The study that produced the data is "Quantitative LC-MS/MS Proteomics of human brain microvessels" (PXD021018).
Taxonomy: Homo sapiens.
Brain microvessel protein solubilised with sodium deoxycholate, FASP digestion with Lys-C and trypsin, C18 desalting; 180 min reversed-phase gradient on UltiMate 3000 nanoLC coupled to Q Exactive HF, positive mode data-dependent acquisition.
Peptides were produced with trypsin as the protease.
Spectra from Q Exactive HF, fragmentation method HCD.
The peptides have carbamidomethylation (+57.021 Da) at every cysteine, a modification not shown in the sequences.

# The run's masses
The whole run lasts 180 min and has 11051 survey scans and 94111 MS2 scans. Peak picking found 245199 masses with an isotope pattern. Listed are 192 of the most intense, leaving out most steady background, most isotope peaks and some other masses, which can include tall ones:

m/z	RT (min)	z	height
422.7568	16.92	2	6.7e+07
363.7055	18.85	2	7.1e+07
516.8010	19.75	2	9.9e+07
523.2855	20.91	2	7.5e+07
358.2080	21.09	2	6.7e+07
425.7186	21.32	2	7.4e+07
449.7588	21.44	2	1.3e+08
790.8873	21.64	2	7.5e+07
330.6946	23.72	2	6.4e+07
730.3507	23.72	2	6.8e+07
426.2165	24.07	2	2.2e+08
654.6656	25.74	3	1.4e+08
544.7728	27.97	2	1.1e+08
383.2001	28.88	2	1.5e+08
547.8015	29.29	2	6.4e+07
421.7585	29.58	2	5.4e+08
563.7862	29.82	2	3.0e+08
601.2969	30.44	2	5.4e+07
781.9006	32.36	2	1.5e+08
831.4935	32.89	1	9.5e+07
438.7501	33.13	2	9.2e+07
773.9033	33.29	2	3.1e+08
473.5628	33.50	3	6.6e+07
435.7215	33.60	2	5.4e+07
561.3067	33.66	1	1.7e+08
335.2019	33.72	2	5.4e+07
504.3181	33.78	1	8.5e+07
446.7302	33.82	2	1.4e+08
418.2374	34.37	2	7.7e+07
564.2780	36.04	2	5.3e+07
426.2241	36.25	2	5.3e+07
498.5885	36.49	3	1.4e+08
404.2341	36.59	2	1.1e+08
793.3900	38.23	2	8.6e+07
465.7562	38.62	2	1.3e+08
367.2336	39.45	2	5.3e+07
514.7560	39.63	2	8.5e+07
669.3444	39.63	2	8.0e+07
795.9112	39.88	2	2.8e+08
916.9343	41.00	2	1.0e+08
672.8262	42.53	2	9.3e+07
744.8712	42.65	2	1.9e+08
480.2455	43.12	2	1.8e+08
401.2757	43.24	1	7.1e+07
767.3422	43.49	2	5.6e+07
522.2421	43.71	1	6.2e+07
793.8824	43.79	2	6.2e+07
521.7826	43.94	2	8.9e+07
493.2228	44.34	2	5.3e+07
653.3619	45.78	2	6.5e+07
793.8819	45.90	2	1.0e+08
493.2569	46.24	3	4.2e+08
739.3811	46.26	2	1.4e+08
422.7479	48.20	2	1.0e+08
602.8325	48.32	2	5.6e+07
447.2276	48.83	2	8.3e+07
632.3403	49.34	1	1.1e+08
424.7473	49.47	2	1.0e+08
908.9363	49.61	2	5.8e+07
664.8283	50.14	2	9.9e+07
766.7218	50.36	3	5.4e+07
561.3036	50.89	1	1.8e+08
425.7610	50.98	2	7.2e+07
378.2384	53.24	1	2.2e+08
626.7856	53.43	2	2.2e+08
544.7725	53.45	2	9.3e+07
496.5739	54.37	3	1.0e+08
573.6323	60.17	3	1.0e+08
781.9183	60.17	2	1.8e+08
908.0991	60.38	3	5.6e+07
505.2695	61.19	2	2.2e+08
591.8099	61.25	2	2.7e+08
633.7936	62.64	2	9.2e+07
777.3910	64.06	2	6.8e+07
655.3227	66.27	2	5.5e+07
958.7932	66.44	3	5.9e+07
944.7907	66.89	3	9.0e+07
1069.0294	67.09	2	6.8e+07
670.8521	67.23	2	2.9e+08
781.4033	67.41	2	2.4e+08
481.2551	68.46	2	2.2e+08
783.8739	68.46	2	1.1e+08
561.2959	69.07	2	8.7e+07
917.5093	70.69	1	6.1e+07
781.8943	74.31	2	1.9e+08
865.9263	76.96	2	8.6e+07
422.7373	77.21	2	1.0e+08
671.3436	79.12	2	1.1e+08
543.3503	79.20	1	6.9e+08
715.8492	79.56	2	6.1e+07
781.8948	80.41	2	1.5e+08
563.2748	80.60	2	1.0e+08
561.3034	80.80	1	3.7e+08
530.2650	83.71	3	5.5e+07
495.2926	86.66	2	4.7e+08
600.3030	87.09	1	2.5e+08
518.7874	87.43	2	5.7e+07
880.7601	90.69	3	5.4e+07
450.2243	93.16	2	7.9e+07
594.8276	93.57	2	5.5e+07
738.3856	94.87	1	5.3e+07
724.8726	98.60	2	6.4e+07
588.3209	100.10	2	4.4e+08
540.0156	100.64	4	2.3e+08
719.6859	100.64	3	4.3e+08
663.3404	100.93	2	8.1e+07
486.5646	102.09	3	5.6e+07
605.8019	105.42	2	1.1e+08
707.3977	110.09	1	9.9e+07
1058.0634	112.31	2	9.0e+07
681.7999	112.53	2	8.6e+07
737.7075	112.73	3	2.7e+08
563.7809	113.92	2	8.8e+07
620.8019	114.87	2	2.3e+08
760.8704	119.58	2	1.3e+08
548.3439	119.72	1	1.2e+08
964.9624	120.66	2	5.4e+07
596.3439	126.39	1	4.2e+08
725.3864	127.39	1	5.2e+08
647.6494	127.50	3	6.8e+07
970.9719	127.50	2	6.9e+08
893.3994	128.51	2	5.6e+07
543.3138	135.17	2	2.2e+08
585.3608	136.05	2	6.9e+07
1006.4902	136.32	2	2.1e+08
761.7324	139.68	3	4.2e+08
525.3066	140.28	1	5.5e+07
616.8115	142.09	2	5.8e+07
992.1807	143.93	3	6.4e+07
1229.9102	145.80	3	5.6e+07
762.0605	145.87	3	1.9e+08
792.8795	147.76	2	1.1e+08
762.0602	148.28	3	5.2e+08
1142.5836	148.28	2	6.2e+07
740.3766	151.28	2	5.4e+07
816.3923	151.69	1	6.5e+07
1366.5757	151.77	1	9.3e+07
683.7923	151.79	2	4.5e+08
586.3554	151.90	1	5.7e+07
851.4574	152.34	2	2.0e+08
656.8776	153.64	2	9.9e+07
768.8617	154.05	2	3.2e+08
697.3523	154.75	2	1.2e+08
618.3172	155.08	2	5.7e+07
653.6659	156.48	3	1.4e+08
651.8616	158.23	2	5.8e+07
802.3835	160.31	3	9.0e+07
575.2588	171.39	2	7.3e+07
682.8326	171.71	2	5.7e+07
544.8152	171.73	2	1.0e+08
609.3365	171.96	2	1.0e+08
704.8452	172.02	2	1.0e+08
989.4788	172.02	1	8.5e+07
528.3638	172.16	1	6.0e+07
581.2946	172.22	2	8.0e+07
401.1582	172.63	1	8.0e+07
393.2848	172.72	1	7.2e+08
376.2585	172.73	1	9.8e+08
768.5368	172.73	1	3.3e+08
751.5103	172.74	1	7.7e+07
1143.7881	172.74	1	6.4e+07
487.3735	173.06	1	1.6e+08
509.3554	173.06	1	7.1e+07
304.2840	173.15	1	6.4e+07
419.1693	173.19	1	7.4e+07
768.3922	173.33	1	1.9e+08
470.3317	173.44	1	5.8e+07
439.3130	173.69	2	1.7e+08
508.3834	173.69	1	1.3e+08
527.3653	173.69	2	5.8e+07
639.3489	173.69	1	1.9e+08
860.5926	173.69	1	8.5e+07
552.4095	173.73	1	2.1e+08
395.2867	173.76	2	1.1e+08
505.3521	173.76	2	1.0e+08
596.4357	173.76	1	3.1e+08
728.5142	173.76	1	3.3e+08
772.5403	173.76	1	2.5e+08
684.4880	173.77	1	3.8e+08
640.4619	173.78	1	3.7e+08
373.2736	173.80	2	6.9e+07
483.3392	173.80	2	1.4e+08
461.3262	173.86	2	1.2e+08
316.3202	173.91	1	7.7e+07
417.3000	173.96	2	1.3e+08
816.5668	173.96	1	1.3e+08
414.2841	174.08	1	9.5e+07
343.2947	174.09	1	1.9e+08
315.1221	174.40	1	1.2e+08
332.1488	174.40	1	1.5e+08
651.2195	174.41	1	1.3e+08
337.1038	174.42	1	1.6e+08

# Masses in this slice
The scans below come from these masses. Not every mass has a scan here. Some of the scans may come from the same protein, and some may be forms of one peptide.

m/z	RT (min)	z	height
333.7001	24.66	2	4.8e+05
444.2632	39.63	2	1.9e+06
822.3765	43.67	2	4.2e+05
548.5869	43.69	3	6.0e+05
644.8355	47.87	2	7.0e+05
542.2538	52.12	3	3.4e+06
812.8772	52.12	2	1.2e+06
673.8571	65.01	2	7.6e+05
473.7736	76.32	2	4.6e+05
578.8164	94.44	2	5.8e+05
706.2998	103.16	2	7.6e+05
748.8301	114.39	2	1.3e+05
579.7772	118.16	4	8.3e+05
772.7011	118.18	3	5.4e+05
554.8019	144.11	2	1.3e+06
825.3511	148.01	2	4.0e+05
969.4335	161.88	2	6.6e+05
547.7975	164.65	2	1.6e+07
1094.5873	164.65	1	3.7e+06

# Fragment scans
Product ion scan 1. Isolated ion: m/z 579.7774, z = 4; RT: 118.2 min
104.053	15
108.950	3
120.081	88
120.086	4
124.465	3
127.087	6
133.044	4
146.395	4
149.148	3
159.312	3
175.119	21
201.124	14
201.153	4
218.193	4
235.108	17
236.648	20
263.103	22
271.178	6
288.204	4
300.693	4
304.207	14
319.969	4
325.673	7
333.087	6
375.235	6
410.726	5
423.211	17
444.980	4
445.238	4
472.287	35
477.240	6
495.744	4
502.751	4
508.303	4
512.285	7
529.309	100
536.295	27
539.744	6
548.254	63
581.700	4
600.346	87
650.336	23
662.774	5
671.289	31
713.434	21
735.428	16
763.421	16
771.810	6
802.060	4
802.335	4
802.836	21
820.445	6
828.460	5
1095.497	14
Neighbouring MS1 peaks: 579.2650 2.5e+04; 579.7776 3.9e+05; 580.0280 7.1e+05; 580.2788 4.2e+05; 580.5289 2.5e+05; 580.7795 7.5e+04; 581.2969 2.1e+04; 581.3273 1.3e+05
Peptide call: REHINLGCDMDFDIAGPSIR (99%)
Marked peaks: 529.309 y(5), 120.081 imm. F, 600.346 y(6), 548.254 b(9)++, 472.287 y(4), 671.289 b(11)++, 536.295 b(4), 650.336 b(5), 263.103 DF internal, 175.119 y(1), 713.434 y(7), 236.648 y(4)++, 235.108 DF-CO internal, 423.211 b(3), 763.421 b(6), 735.428 a(6), 104.053 imm. M, 1095.497 b(9), 201.124 SI internal, 325.673 b(5)++, 512.285 y(5)-NH3, 375.235 y(3), 820.445 b(7), 271.178 y(2)-NH3, 539.744 b(9)-NH3++, 333.087 GCD internal, 662.774 b(11)-NH3++, 828.460 y(8), 410.726 b(7)++, 802.335 b(13)++, 288.204 y(2), 133.044 imm. C(cam), 508.303 a(4)

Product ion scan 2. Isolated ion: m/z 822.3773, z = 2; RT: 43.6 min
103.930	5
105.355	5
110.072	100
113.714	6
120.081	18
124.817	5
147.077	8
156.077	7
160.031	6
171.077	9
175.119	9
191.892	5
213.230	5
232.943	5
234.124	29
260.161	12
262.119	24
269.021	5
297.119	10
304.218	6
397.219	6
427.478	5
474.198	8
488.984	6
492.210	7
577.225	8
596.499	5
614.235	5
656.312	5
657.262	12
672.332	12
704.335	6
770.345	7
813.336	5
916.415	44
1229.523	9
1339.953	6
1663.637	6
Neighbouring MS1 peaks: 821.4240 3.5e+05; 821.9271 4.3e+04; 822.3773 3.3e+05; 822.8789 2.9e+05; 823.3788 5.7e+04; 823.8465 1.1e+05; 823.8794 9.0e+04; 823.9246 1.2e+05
Peptide call: NFTEVHPDYGSHIQ (99%)
Marked peaks: 110.072 imm. H, 916.415 y(8), 234.124 a(2), 262.119 b(2), 120.081 imm. F, 657.262 PDYGSH internal, 260.161 y(2), 1229.523 b(11)-H2O, 147.077 y(1), 474.198 b(4)-H2O, 492.210 b(4), 704.335 y(6), 397.219 y(3)

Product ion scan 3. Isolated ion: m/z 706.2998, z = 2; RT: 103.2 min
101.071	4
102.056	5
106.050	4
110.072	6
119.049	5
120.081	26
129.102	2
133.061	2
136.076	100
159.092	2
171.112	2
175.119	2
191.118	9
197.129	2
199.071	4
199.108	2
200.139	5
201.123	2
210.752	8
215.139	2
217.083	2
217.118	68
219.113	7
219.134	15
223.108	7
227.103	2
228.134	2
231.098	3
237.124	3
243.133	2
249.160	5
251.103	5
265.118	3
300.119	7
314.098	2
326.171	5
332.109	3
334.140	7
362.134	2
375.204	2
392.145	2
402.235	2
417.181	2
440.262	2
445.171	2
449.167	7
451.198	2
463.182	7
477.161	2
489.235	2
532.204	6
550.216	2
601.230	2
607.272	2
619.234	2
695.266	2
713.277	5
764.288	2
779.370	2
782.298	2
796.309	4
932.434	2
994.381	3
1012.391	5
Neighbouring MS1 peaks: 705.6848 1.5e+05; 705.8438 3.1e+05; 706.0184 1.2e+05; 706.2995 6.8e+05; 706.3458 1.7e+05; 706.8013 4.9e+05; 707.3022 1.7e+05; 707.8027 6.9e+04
Peptide call: FADDTYTESYIS (99%)
Marked peaks: 136.076 imm. Y, 120.081 imm. F, 219.134 y(2), 191.118 a(2), 223.108 SY-CO internal, 449.167 b(4), 219.113 b(2), 334.140 b(3), 532.204 b(5)-H2O, 1012.391 b(9)-H2O, 102.056 imm. E, 251.103 SY internal, 713.277 b(6), 106.050 y(1), 796.309 b(7)-H2O, 199.071 DT-H2O internal, 231.098 TE internal, 237.124 TY-CO internal, 332.109 DDT internal, 265.118 TY internal, 550.216 b(5), 201.123 y(2)-H2O, 695.266 b(6)-H2O, 217.083 DT internal, 314.098 DDT-H2O internal

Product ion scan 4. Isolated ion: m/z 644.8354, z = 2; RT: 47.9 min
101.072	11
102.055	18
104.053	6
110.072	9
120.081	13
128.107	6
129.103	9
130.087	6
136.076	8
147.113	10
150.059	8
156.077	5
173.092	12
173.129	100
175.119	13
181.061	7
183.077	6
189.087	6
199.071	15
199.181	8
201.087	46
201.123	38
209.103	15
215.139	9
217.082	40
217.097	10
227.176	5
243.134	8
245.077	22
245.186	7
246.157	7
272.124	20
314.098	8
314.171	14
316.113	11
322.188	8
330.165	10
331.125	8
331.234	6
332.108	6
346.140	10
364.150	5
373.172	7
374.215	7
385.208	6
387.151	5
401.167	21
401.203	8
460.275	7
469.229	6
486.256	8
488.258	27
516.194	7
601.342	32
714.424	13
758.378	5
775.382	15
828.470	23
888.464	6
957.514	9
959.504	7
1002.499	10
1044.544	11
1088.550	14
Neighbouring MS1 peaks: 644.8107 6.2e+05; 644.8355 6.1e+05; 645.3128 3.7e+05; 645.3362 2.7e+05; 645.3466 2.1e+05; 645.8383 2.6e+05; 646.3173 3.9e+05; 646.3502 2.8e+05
Peptide call: TVEAIEADEAIK (99%)
Marked peaks: 173.129 a(2), 201.123 b(2), 102.055 imm. E, 775.382 y(7), 1088.550 y(10), 314.171 EAI internal, 316.113 EAD internal, 147.113 y(1), 330.165 b(3), 129.103 y(1)-H2O, 401.203 b(4), 959.504 y(9), 460.275 y(4), 888.464 y(8), 130.087 y(1)-NH3, 331.234 y(3), 385.208 AIEA internal, 387.151 ADEA internal

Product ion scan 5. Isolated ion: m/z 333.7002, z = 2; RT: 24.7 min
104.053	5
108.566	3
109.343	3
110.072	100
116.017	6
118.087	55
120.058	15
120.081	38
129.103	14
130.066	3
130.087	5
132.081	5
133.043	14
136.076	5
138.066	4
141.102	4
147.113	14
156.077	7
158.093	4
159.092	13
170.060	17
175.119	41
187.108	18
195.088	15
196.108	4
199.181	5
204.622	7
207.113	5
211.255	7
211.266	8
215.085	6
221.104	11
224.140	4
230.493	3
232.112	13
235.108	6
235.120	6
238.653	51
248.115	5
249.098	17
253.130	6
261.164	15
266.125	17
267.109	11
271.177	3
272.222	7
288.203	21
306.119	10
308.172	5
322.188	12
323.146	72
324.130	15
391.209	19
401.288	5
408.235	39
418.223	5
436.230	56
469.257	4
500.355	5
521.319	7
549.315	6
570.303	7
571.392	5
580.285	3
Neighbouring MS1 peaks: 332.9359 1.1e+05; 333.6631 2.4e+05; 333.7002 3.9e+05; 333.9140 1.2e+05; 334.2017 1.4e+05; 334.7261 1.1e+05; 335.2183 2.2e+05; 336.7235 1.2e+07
Peptide call: GAHGIIV (85%)
Marked peaks: 110.072 imm. H, 323.146 b(4), 436.230 b(5), 118.087 y(1), 408.235 a(5), 266.125 b(3), 521.319 a(6), 549.315 b(6), 248.115 b(3)-H2O, 308.172 HGI internal, 418.223 b(5)-H2O

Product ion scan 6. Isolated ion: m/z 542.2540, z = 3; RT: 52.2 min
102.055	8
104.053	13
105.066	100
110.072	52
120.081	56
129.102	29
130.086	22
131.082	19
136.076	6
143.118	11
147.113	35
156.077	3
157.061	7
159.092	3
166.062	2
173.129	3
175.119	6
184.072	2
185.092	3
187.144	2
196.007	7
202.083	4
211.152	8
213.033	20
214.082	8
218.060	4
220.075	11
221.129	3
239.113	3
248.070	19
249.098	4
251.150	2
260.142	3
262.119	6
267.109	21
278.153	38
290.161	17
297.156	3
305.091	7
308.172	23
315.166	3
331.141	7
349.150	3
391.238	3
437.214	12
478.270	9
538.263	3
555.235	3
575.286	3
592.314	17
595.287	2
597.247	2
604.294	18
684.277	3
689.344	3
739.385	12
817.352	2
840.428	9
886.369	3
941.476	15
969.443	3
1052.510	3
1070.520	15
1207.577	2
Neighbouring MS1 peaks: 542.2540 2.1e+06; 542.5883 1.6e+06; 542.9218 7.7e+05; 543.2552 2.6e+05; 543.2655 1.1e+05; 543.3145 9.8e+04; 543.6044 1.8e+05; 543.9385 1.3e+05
Peptide call: SCGIHETTFNSIMK (99%)
Marked peaks: 120.081 imm. F, 110.072 imm. H, 278.153 y(2), 147.113 y(1), 129.102 y(1)-H2O, 308.172 GIH internal, 130.086 y(1)-NH3, 267.109 HE internal, 248.070 b(2), 604.294 y(10)++, 592.314 y(5), 1070.520 y(9), 941.476 y(8), 104.053 imm. M, 739.385 y(6), 437.214 GIHE internal, 220.075 a(2), 478.270 y(4), 840.428 y(7), 102.055 imm. E, 305.091 b(3), 331.141 CGI internal, 262.119 FN internal, 249.098 HE-H2O internal, 202.083 NS internal, 218.060 CG internal, 391.238 y(3), 297.156 NSI-H2O internal, 555.235 b(5), 349.150 FNS internal, 260.142 y(2)-H2O, 315.166 NSI internal, 886.369 b(8), 1052.510 y(9)-H2O, 575.286 y(5)-NH3, 684.277 b(6), 239.113 HE-CO internal, 689.344 y(12)++, 1207.577 y(10), 595.287 y(10)-H2O++, 184.072 NS-H2O internal, 251.150 IH internal

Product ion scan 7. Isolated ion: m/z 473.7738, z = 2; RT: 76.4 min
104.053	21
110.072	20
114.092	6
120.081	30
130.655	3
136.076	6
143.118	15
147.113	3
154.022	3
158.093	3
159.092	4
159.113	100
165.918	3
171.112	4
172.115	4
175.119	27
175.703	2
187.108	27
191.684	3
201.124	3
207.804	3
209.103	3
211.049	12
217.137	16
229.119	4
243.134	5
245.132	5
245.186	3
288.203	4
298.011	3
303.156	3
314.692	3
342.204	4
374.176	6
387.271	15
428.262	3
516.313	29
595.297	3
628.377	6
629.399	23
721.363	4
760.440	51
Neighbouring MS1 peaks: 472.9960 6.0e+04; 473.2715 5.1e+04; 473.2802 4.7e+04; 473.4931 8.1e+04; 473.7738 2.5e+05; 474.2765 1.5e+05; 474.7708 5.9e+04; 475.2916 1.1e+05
Peptide call: SVMLEVLR (99%)
Marked peaks: 159.113 a(2), 760.440 y(6), 516.313 y(4), 175.119 y(1), 187.108 b(2), 629.399 y(5), 104.053 imm. M, 217.137 ML-CO internal, 387.271 y(3), 374.176 MLE internal, 243.134 LE internal, 245.132 ML internal, 342.204 LEV internal, 288.203 y(2), 229.119 EV internal, 201.124 EV-CO internal, 158.093 y(1)-NH3

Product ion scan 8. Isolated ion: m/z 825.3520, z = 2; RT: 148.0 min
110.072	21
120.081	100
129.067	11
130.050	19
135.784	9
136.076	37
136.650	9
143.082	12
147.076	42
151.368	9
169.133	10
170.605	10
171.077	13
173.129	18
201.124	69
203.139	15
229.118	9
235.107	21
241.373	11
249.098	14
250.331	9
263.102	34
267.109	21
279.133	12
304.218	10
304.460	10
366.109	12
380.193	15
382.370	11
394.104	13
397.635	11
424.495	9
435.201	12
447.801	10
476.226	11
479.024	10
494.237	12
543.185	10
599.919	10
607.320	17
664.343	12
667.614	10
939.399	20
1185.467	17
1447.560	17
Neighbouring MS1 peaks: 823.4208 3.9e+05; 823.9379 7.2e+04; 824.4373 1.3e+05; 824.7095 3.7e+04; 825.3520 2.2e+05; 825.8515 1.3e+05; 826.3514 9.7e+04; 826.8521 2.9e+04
Peptide call: EHINLGCDMDFDIA (99%)
Marked peaks: 120.081 imm. F, 110.072 imm. H, 267.109 b(2), 939.399 b(8), 607.320 b(5), 1185.467 b(10), 1447.560 b(12), 203.139 y(2), 380.193 b(3), 249.098 b(2)-H2O, 664.343 b(6), 494.237 b(4), 476.226 b(4)-H2O

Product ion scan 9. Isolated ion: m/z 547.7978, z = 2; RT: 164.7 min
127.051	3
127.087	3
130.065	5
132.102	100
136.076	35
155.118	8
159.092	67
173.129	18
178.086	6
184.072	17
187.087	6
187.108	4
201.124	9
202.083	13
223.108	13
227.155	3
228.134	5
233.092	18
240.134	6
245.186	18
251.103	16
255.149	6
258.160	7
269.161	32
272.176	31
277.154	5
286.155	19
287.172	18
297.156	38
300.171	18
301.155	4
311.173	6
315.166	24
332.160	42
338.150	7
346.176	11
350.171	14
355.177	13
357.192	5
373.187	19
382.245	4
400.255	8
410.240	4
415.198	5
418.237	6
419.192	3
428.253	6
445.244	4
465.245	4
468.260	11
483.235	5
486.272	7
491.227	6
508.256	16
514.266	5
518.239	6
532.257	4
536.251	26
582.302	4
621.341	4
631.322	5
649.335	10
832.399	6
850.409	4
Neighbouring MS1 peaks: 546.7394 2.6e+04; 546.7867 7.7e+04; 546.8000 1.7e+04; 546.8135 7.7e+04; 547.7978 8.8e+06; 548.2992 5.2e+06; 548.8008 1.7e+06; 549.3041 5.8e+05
Peptide call: YSVWIGGSIL (99%)
Marked peaks: 132.102 y(1), 159.092 imm. W, 332.160 b(3)-H2O, 136.076 imm. Y, 272.176 WI-CO internal, 536.251 b(4), 315.166 IGGS internal, 373.187 SVW internal, 286.155 VW internal, 233.092 b(2)-H2O, 300.171 WI internal, 173.129 SI-CO internal, 245.186 y(2), 184.072 GGS-H2O internal, 251.103 b(2), 508.256 a(4), 350.171 b(3), 355.177 SVW-H2O internal, 202.083 GGS internal, 223.108 a(2), 649.335 b(5), 201.124 SI internal, 258.160 VW-CO internal, 486.272 SVWI internal, 832.399 b(8)-H2O, 428.253 y(5)-H2O, 518.239 b(4)-H2O, 228.134 IGG internal, 631.322 b(5)-H2O, 357.192 WIG internal, 187.108 SV internal, 621.341 a(5), 850.409 b(8)

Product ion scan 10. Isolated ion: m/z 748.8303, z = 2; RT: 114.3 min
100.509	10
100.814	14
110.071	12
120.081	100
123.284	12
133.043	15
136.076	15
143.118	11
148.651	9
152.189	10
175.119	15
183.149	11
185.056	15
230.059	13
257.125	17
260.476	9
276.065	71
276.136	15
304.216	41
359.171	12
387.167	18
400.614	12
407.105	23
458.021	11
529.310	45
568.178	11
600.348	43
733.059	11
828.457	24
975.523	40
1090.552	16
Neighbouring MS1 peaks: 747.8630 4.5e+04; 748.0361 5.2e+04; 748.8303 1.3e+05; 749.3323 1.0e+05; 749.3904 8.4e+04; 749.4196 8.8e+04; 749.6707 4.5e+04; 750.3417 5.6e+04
Compared with scan 1, this peptide measures about 819.43 Da lighter. Recurring here: that scan's y(1), y(5), y(6) and y(8). Moved by the same mass: scan 1's b(9) to 276.065 (b(2) here).
Peptide call: CDMDFDIAGPSIR (99%)
Marked peaks: 120.081 imm. F, 276.065 b(2), 529.310 y(5), 600.348 y(6), 975.523 y(9), 828.457 y(8), 407.105 b(3), 1090.552 y(10), 175.119 y(1), 133.043 a(1)

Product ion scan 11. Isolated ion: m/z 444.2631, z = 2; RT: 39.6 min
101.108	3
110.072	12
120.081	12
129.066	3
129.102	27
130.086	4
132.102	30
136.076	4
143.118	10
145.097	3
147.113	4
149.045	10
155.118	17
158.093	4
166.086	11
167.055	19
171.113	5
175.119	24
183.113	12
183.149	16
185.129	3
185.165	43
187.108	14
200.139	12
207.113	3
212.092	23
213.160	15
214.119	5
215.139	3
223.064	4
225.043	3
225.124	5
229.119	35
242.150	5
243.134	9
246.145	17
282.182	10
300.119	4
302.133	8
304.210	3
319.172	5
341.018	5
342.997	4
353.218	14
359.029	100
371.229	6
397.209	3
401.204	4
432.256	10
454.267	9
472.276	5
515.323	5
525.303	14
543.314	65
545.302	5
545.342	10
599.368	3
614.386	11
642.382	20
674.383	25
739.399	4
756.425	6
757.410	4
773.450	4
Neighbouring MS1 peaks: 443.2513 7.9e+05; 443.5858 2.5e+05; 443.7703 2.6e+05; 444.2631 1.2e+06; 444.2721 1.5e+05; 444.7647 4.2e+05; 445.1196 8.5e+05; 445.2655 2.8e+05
Peptide call: KLETAVNL (99%)
Marked peaks: 543.314 b(5), 229.119 y(2)-NH3, 132.102 y(1), 642.382 b(6), 246.145 y(2), 525.303 b(5)-H2O, 353.218 b(3)-H2O, 614.386 a(6), 454.267 b(4)-H2O, 302.133 ETA internal, 756.425 b(7), 371.229 b(3), 515.323 a(5), 472.276 b(4), 739.399 b(7)-NH3, 401.204 ETAV internal, 101.108 a(1)

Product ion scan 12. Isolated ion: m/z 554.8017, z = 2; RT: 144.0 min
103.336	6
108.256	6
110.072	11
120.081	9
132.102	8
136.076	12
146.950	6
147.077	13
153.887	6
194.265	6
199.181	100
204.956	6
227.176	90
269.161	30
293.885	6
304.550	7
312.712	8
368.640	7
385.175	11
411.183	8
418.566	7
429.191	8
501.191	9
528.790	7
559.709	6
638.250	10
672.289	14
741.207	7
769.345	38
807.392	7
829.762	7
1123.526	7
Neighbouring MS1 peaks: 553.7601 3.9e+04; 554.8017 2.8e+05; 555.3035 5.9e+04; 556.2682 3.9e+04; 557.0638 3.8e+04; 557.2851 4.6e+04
Peptide call: LLLPGWCHL (99%)
Marked peaks: 199.181 a(2), 227.176 b(2), 769.345 y(6), 269.161 y(2), 672.289 y(5), 110.072 imm. H, 385.175 y(6)++, 638.250 PGWCH internal, 501.191 PGWC internal, 429.191 y(3), 411.183 y(3)-H2O, 132.102 y(1)

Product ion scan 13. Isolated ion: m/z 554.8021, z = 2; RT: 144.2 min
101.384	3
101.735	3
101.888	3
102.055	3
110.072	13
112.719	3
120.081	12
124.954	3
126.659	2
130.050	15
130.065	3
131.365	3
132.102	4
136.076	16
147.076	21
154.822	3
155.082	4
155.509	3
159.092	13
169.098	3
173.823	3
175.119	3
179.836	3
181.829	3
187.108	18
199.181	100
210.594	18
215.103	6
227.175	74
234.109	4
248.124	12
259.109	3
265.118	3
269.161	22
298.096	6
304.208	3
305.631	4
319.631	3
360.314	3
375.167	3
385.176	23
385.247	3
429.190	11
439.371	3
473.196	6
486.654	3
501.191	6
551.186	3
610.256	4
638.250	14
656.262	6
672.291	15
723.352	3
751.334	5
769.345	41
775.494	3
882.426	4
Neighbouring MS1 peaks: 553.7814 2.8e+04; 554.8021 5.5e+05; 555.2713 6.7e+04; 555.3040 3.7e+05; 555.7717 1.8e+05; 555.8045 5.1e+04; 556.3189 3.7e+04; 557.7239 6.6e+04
Same precursor as scan 12 and at about the same time. Shared peaks include scan 12's b(2), y(1), y(2), y(3), y(5), y(6) and y(6)++.
Peptide call: LLLPGWCHL (99%)
Marked peaks: 199.181 a(2), 227.175 b(2), 769.345 y(6), 385.176 y(6)++, 269.161 y(2), 672.291 y(5), 638.250 PGWCH internal, 159.092 imm. W, 110.072 imm. H, 429.190 y(3), 298.096 CH internal, 501.191 PGWC internal, 882.426 y(7), 155.082 PG internal, 132.102 y(1)

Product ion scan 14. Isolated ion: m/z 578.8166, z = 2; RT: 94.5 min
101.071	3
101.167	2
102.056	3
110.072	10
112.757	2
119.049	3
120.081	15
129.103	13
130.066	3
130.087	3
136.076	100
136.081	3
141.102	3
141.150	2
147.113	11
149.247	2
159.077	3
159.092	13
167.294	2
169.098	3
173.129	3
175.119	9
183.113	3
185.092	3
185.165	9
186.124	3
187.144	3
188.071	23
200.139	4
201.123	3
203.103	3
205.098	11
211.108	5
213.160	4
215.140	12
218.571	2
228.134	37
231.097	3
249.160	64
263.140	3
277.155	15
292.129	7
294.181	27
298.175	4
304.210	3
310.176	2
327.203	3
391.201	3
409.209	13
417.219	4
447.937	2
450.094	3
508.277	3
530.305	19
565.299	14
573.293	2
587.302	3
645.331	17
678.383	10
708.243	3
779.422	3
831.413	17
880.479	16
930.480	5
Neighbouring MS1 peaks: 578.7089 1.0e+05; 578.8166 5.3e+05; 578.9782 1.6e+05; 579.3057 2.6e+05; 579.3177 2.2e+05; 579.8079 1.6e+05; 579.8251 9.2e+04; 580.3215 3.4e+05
Peptide call: YITTIGVDFK (99%)
Marked peaks: 136.076 imm. Y, 249.160 a(2), 294.181 y(2), 880.479 y(8), 277.155 b(2), 120.081 imm. F, 565.299 y(5), 409.209 y(3), 129.103 y(1)-H2O, 215.140 IT internal, 147.113 y(1), 678.383 y(6), 185.092 TT-H2O internal, 130.087 y(1)-NH3, 391.201 y(3)-H2O, 508.277 y(4), 187.144 IT-CO internal, 203.103 TT internal

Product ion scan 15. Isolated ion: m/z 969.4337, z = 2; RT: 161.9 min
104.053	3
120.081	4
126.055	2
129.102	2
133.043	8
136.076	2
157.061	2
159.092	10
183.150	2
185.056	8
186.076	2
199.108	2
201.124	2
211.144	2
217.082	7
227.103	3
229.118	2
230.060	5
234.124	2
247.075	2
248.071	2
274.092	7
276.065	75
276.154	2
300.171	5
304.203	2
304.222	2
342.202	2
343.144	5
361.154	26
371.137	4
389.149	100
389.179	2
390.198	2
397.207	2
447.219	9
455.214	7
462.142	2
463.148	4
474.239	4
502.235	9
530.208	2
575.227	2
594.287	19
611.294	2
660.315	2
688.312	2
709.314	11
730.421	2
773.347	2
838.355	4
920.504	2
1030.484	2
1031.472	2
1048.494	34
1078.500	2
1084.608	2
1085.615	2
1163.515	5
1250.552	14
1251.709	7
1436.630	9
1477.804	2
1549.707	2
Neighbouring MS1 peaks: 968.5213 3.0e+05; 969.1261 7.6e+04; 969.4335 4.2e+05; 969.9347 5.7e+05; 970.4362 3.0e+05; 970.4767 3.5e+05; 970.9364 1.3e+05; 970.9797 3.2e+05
Peptide call: CDILWSDPLEDFGNEK (99%)
Marked peaks: 389.149 b(3), 276.065 b(2), 1048.494 y(9), 361.154 a(3), 594.287 y(5), 1250.552 y(11), 709.314 y(6), 159.092 imm. W, 502.235 b(4), 1436.630 y(12), 447.219 y(4), 133.043 a(1), 455.214 DPLE internal, 300.171 LW internal, 1163.515 y(10), 371.137 b(3)-H2O, 120.081 imm. F, 838.355 y(7), 474.239 a(4), 1030.484 y(9)-H2O, 688.312 b(5), 201.124 DI-CO internal, 342.202 DIL internal, 211.144 PL internal, 1031.472 y(9)-NH3, 1549.707 y(13), 390.198 y(3), 229.118 DI internal, 660.315 a(5), 183.150 PL-CO internal, 248.071 a(2), 129.102 y(1)-H2O, 276.154 y(2)

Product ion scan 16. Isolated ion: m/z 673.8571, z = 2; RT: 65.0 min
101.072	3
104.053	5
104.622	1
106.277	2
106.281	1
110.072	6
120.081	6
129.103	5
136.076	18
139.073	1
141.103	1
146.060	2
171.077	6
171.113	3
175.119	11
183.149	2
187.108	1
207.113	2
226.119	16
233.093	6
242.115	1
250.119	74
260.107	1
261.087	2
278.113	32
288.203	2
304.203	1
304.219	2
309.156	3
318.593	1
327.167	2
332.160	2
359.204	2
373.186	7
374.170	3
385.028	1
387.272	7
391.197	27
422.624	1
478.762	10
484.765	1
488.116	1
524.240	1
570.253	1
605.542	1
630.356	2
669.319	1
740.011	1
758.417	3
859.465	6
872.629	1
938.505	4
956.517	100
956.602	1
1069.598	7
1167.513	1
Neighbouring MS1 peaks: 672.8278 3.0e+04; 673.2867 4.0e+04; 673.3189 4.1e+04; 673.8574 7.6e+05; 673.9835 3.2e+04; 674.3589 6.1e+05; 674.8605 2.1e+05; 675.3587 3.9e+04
Peptide call: NYIPTQQDVLR (99%)
Marked peaks: 956.517 y(8), 250.119 a(2), 278.113 b(2), 391.197 b(3), 136.076 imm. Y, 175.119 y(1), 478.762 y(8)++, 373.186 b(3)-H2O, 387.272 y(3), 1069.598 y(9), 859.465 y(7), 938.505 y(8)-H2O, 758.417 y(6), 309.156 PTQ-H2O internal, 101.072 imm. Q, 374.170 b(3)-NH3, 630.356 y(5), 288.203 y(2), 261.087 b(2)-NH3, 327.167 PTQ internal, 570.253 PTQQD internal, 669.319 PTQQDV internal

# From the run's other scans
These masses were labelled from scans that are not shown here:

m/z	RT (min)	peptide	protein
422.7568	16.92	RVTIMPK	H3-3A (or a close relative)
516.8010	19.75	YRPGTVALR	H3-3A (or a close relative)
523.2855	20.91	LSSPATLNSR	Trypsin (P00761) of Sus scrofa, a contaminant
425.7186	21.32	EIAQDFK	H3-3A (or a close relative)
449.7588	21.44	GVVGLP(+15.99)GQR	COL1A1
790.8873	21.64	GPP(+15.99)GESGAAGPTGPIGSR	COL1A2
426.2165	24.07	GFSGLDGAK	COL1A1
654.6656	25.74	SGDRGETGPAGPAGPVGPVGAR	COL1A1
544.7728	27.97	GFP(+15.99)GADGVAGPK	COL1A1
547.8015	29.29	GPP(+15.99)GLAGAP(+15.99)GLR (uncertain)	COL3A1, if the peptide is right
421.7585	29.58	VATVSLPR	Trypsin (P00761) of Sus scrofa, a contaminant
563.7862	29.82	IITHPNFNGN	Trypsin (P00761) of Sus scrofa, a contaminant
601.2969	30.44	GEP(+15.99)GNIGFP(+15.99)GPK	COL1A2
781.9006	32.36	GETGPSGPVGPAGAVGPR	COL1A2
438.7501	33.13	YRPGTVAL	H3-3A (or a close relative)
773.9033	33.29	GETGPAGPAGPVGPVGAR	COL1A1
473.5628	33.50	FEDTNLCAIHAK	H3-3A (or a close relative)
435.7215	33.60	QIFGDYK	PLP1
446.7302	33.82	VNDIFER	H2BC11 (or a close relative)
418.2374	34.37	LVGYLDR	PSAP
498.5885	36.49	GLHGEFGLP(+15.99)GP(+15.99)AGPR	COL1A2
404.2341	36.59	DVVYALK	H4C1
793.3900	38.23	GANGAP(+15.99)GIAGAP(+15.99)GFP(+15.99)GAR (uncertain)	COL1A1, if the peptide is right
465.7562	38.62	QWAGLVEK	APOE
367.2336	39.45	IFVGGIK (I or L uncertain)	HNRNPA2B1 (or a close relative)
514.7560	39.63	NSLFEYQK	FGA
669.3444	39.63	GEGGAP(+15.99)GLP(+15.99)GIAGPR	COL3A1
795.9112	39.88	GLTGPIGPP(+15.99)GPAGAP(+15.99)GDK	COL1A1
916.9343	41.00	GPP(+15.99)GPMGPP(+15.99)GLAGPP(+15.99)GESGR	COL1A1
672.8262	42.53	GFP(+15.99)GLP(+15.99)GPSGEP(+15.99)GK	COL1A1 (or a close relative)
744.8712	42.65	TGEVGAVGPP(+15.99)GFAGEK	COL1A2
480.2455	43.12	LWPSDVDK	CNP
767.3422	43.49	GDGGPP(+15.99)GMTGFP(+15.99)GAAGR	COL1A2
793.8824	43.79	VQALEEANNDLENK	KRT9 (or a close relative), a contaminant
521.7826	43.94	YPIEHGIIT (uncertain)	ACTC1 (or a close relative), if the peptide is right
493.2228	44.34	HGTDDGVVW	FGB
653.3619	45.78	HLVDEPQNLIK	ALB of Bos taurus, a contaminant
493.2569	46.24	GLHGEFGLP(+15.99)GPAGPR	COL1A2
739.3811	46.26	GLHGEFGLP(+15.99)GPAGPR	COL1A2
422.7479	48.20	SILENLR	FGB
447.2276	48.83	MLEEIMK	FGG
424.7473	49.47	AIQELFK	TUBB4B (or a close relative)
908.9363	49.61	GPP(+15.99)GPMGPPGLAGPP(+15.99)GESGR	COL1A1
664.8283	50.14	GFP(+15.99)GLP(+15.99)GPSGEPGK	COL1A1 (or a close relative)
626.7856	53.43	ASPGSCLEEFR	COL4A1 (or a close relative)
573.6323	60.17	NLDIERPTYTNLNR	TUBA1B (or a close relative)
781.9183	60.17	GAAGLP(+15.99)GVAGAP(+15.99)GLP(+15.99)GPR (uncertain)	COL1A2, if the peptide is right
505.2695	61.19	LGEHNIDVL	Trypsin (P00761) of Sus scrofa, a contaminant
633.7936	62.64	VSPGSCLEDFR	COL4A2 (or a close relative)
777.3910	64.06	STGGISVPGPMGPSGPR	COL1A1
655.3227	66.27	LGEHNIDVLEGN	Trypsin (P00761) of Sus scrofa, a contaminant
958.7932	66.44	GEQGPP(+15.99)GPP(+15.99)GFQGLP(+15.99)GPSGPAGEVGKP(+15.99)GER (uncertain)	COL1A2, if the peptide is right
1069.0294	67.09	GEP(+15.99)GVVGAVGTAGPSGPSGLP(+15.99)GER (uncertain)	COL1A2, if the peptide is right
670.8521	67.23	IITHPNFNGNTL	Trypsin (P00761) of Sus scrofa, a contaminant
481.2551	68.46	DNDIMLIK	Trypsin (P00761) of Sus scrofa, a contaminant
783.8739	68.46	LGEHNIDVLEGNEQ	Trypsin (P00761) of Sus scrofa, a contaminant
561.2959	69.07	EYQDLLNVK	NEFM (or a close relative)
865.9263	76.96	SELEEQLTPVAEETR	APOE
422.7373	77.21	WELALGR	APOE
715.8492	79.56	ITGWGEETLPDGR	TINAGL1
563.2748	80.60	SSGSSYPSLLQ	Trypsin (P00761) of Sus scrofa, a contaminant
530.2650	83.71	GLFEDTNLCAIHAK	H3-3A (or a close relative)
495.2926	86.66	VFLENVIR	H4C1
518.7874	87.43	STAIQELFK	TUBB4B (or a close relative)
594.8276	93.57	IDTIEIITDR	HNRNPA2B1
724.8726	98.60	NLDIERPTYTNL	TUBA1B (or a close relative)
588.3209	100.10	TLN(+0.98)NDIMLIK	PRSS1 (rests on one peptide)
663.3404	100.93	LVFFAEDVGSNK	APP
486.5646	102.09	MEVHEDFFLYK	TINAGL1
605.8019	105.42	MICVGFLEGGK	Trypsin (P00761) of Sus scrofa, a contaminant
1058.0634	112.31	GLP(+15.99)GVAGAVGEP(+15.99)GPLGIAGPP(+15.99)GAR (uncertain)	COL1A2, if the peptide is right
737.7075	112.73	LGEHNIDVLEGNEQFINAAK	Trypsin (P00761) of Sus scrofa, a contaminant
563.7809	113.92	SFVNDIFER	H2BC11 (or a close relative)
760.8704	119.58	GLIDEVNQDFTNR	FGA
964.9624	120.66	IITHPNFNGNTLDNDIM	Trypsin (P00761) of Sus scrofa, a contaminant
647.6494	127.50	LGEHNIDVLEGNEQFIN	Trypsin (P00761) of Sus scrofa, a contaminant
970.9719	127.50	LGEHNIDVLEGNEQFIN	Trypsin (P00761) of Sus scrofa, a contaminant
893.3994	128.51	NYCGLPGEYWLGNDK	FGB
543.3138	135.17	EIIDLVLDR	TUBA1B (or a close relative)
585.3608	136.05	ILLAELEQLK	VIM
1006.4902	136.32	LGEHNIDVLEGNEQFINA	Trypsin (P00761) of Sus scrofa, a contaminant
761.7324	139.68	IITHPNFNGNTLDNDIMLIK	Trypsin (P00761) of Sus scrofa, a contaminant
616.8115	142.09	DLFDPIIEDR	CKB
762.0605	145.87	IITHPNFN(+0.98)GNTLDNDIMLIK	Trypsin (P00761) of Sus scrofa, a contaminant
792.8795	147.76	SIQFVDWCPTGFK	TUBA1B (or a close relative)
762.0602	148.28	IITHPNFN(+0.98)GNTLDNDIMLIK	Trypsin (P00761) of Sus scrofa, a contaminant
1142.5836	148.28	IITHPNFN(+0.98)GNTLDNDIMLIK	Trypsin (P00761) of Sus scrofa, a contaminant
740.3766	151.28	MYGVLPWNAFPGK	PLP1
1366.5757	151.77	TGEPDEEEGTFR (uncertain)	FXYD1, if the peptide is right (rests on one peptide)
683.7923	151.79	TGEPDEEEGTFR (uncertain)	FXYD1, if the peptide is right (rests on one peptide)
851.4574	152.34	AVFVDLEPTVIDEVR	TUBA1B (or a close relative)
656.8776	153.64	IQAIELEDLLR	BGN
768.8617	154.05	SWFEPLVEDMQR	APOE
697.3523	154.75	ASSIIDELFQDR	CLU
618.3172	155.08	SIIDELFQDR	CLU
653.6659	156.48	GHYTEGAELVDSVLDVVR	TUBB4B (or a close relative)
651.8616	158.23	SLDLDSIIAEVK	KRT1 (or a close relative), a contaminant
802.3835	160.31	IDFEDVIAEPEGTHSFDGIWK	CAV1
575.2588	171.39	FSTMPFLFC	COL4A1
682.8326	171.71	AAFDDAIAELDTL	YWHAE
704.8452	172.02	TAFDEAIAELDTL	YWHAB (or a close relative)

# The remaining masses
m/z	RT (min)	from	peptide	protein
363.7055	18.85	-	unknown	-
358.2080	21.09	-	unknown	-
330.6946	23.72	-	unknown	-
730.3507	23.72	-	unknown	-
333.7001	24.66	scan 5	GAHGIIV	RAB1A (or a close relative)
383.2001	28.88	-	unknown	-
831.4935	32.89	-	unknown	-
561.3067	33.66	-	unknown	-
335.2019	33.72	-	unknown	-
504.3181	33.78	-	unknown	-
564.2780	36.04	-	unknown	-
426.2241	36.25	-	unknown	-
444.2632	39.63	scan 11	KLETAVNL	VDAC1
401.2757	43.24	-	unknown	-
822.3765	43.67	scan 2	NFTEVHPDYGSHIQ	CAT
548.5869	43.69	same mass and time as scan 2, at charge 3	NFTEVHPDYGSHIQ	CAT
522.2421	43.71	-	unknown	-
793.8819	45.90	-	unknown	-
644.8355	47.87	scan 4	TVEAIEADEAIK	PPP3CA
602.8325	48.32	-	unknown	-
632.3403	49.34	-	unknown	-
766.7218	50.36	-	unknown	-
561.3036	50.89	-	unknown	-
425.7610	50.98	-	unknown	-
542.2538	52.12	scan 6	SCGIHETTFNSIMK	ACTG1 (or a close relative)
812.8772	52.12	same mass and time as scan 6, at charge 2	SCGIHETTFNSIMK	ACTG1 (or a close relative)
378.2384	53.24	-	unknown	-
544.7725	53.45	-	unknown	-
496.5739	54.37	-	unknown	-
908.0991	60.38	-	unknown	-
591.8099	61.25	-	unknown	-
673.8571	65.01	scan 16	NYIPTQQDVLR	GNAI3 (or a close relative)
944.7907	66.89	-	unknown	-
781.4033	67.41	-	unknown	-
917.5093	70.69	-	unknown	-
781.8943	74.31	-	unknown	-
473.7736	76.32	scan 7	SVMLEVLR	ERMP1
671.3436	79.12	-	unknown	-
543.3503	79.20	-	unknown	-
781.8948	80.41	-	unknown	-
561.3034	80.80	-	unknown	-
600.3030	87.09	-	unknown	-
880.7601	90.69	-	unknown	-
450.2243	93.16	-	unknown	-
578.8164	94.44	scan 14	YITTIGVDFK	RAB35
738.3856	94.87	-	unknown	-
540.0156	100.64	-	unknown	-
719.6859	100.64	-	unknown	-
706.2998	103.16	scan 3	FADDTYTESYIS	RAB1A (or a close relative)
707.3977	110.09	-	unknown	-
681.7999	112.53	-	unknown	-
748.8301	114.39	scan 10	CDMDFDIAGPSIR	VDAC1
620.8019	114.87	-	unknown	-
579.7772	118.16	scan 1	REHINLGCDMDFDIAGPSIR	VDAC1
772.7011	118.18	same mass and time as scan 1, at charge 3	REHINLGCDMDFDIAGPSIR	VDAC1
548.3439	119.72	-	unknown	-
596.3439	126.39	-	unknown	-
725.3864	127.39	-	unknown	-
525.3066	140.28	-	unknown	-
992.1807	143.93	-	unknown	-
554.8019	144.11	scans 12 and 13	LLLPGWCHL	NCDN
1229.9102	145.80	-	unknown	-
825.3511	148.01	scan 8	EHINLGCDMDFDIA	VDAC1
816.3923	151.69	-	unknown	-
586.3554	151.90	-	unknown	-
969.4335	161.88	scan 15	CDILWSDPLEDFGNEK	PPP3CA
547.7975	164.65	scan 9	YSVWIGGSIL	ACTG1 (or a close relative)
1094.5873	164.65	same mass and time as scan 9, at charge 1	YSVWIGGSIL	ACTG1 (or a close relative)
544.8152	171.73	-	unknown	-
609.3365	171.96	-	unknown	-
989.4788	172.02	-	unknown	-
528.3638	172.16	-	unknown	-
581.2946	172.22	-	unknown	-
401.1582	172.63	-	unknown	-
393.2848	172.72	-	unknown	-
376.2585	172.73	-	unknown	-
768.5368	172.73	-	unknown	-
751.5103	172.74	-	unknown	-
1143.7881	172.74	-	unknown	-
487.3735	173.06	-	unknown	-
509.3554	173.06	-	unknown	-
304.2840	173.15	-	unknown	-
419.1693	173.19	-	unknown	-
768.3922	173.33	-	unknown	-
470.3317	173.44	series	likely an ethoxylated polymer, in a series 44.026 Da apart in neutral mass	-
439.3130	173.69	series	likely an ethoxylated polymer, in a series 44.026 Da apart in neutral mass	-
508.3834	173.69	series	likely an ethoxylated polymer, in a series 44.026 Da apart in neutral mass	-
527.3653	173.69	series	likely an ethoxylated polymer, in a series 44.026 Da apart in neutral mass	-
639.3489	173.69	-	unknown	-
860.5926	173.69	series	likely an ethoxylated polymer, in a series 44.026 Da apart in neutral mass	-
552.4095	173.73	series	likely an ethoxylated polymer, in a series 44.026 Da apart in neutral mass	-
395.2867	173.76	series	likely an ethoxylated polymer, in a series 44.026 Da apart in neutral mass	-
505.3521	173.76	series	likely an ethoxylated polymer, in a series 44.026 Da apart in neutral mass	-
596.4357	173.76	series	likely an ethoxylated polymer, in a series 44.026 Da apart in neutral mass	-
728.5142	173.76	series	likely an ethoxylated polymer, in a series 44.026 Da apart in neutral mass	-
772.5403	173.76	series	likely an ethoxylated polymer, in a series 44.026 Da apart in neutral mass	-
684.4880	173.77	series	likely an ethoxylated polymer, in a series 44.026 Da apart in neutral mass	-
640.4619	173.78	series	likely an ethoxylated polymer, in a series 44.026 Da apart in neutral mass	-
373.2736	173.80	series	likely an ethoxylated polymer, in a series 44.026 Da apart in neutral mass	-
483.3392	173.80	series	likely an ethoxylated polymer, in a series 44.026 Da apart in neutral mass	-
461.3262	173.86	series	likely an ethoxylated polymer, in a series 44.026 Da apart in neutral mass	-
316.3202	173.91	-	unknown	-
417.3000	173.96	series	likely an ethoxylated polymer, in a series 44.026 Da apart in neutral mass	-
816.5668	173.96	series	likely an ethoxylated polymer, in a series 44.026 Da apart in neutral mass	-
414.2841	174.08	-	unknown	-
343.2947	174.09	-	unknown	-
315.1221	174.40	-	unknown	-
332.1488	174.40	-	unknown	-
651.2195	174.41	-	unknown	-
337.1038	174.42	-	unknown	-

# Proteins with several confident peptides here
- Scans 1, 8, 10 and 11: 4 peptides of Non-selective voltage-gated ion channel VDAC1 (VDAC1, P21796). These scans cover residues 120-139 and 201-208 of its 283 residues.
- Scans 3 and 5: 2 peptides of Ras-related protein Rab-1A (RAB1A, P62820). These scans cover residues 31-42 and 83-89 of its 205 residues. Each could also come from a close relative.
- Scans 4 and 15: 2 peptides of Protein phosphatase 3 catalytic subunit alpha (PPP3CA, Q08209). These scans cover residues 228-243 and 448-459 of its 521 residues.
- Scans 6 and 9: 2 peptides of Actin, cytoplasmic 2 (ACTG1, P63261). These scans cover residues 271-284 and 337-346 of its 375 residues. Each could also come from a close relative.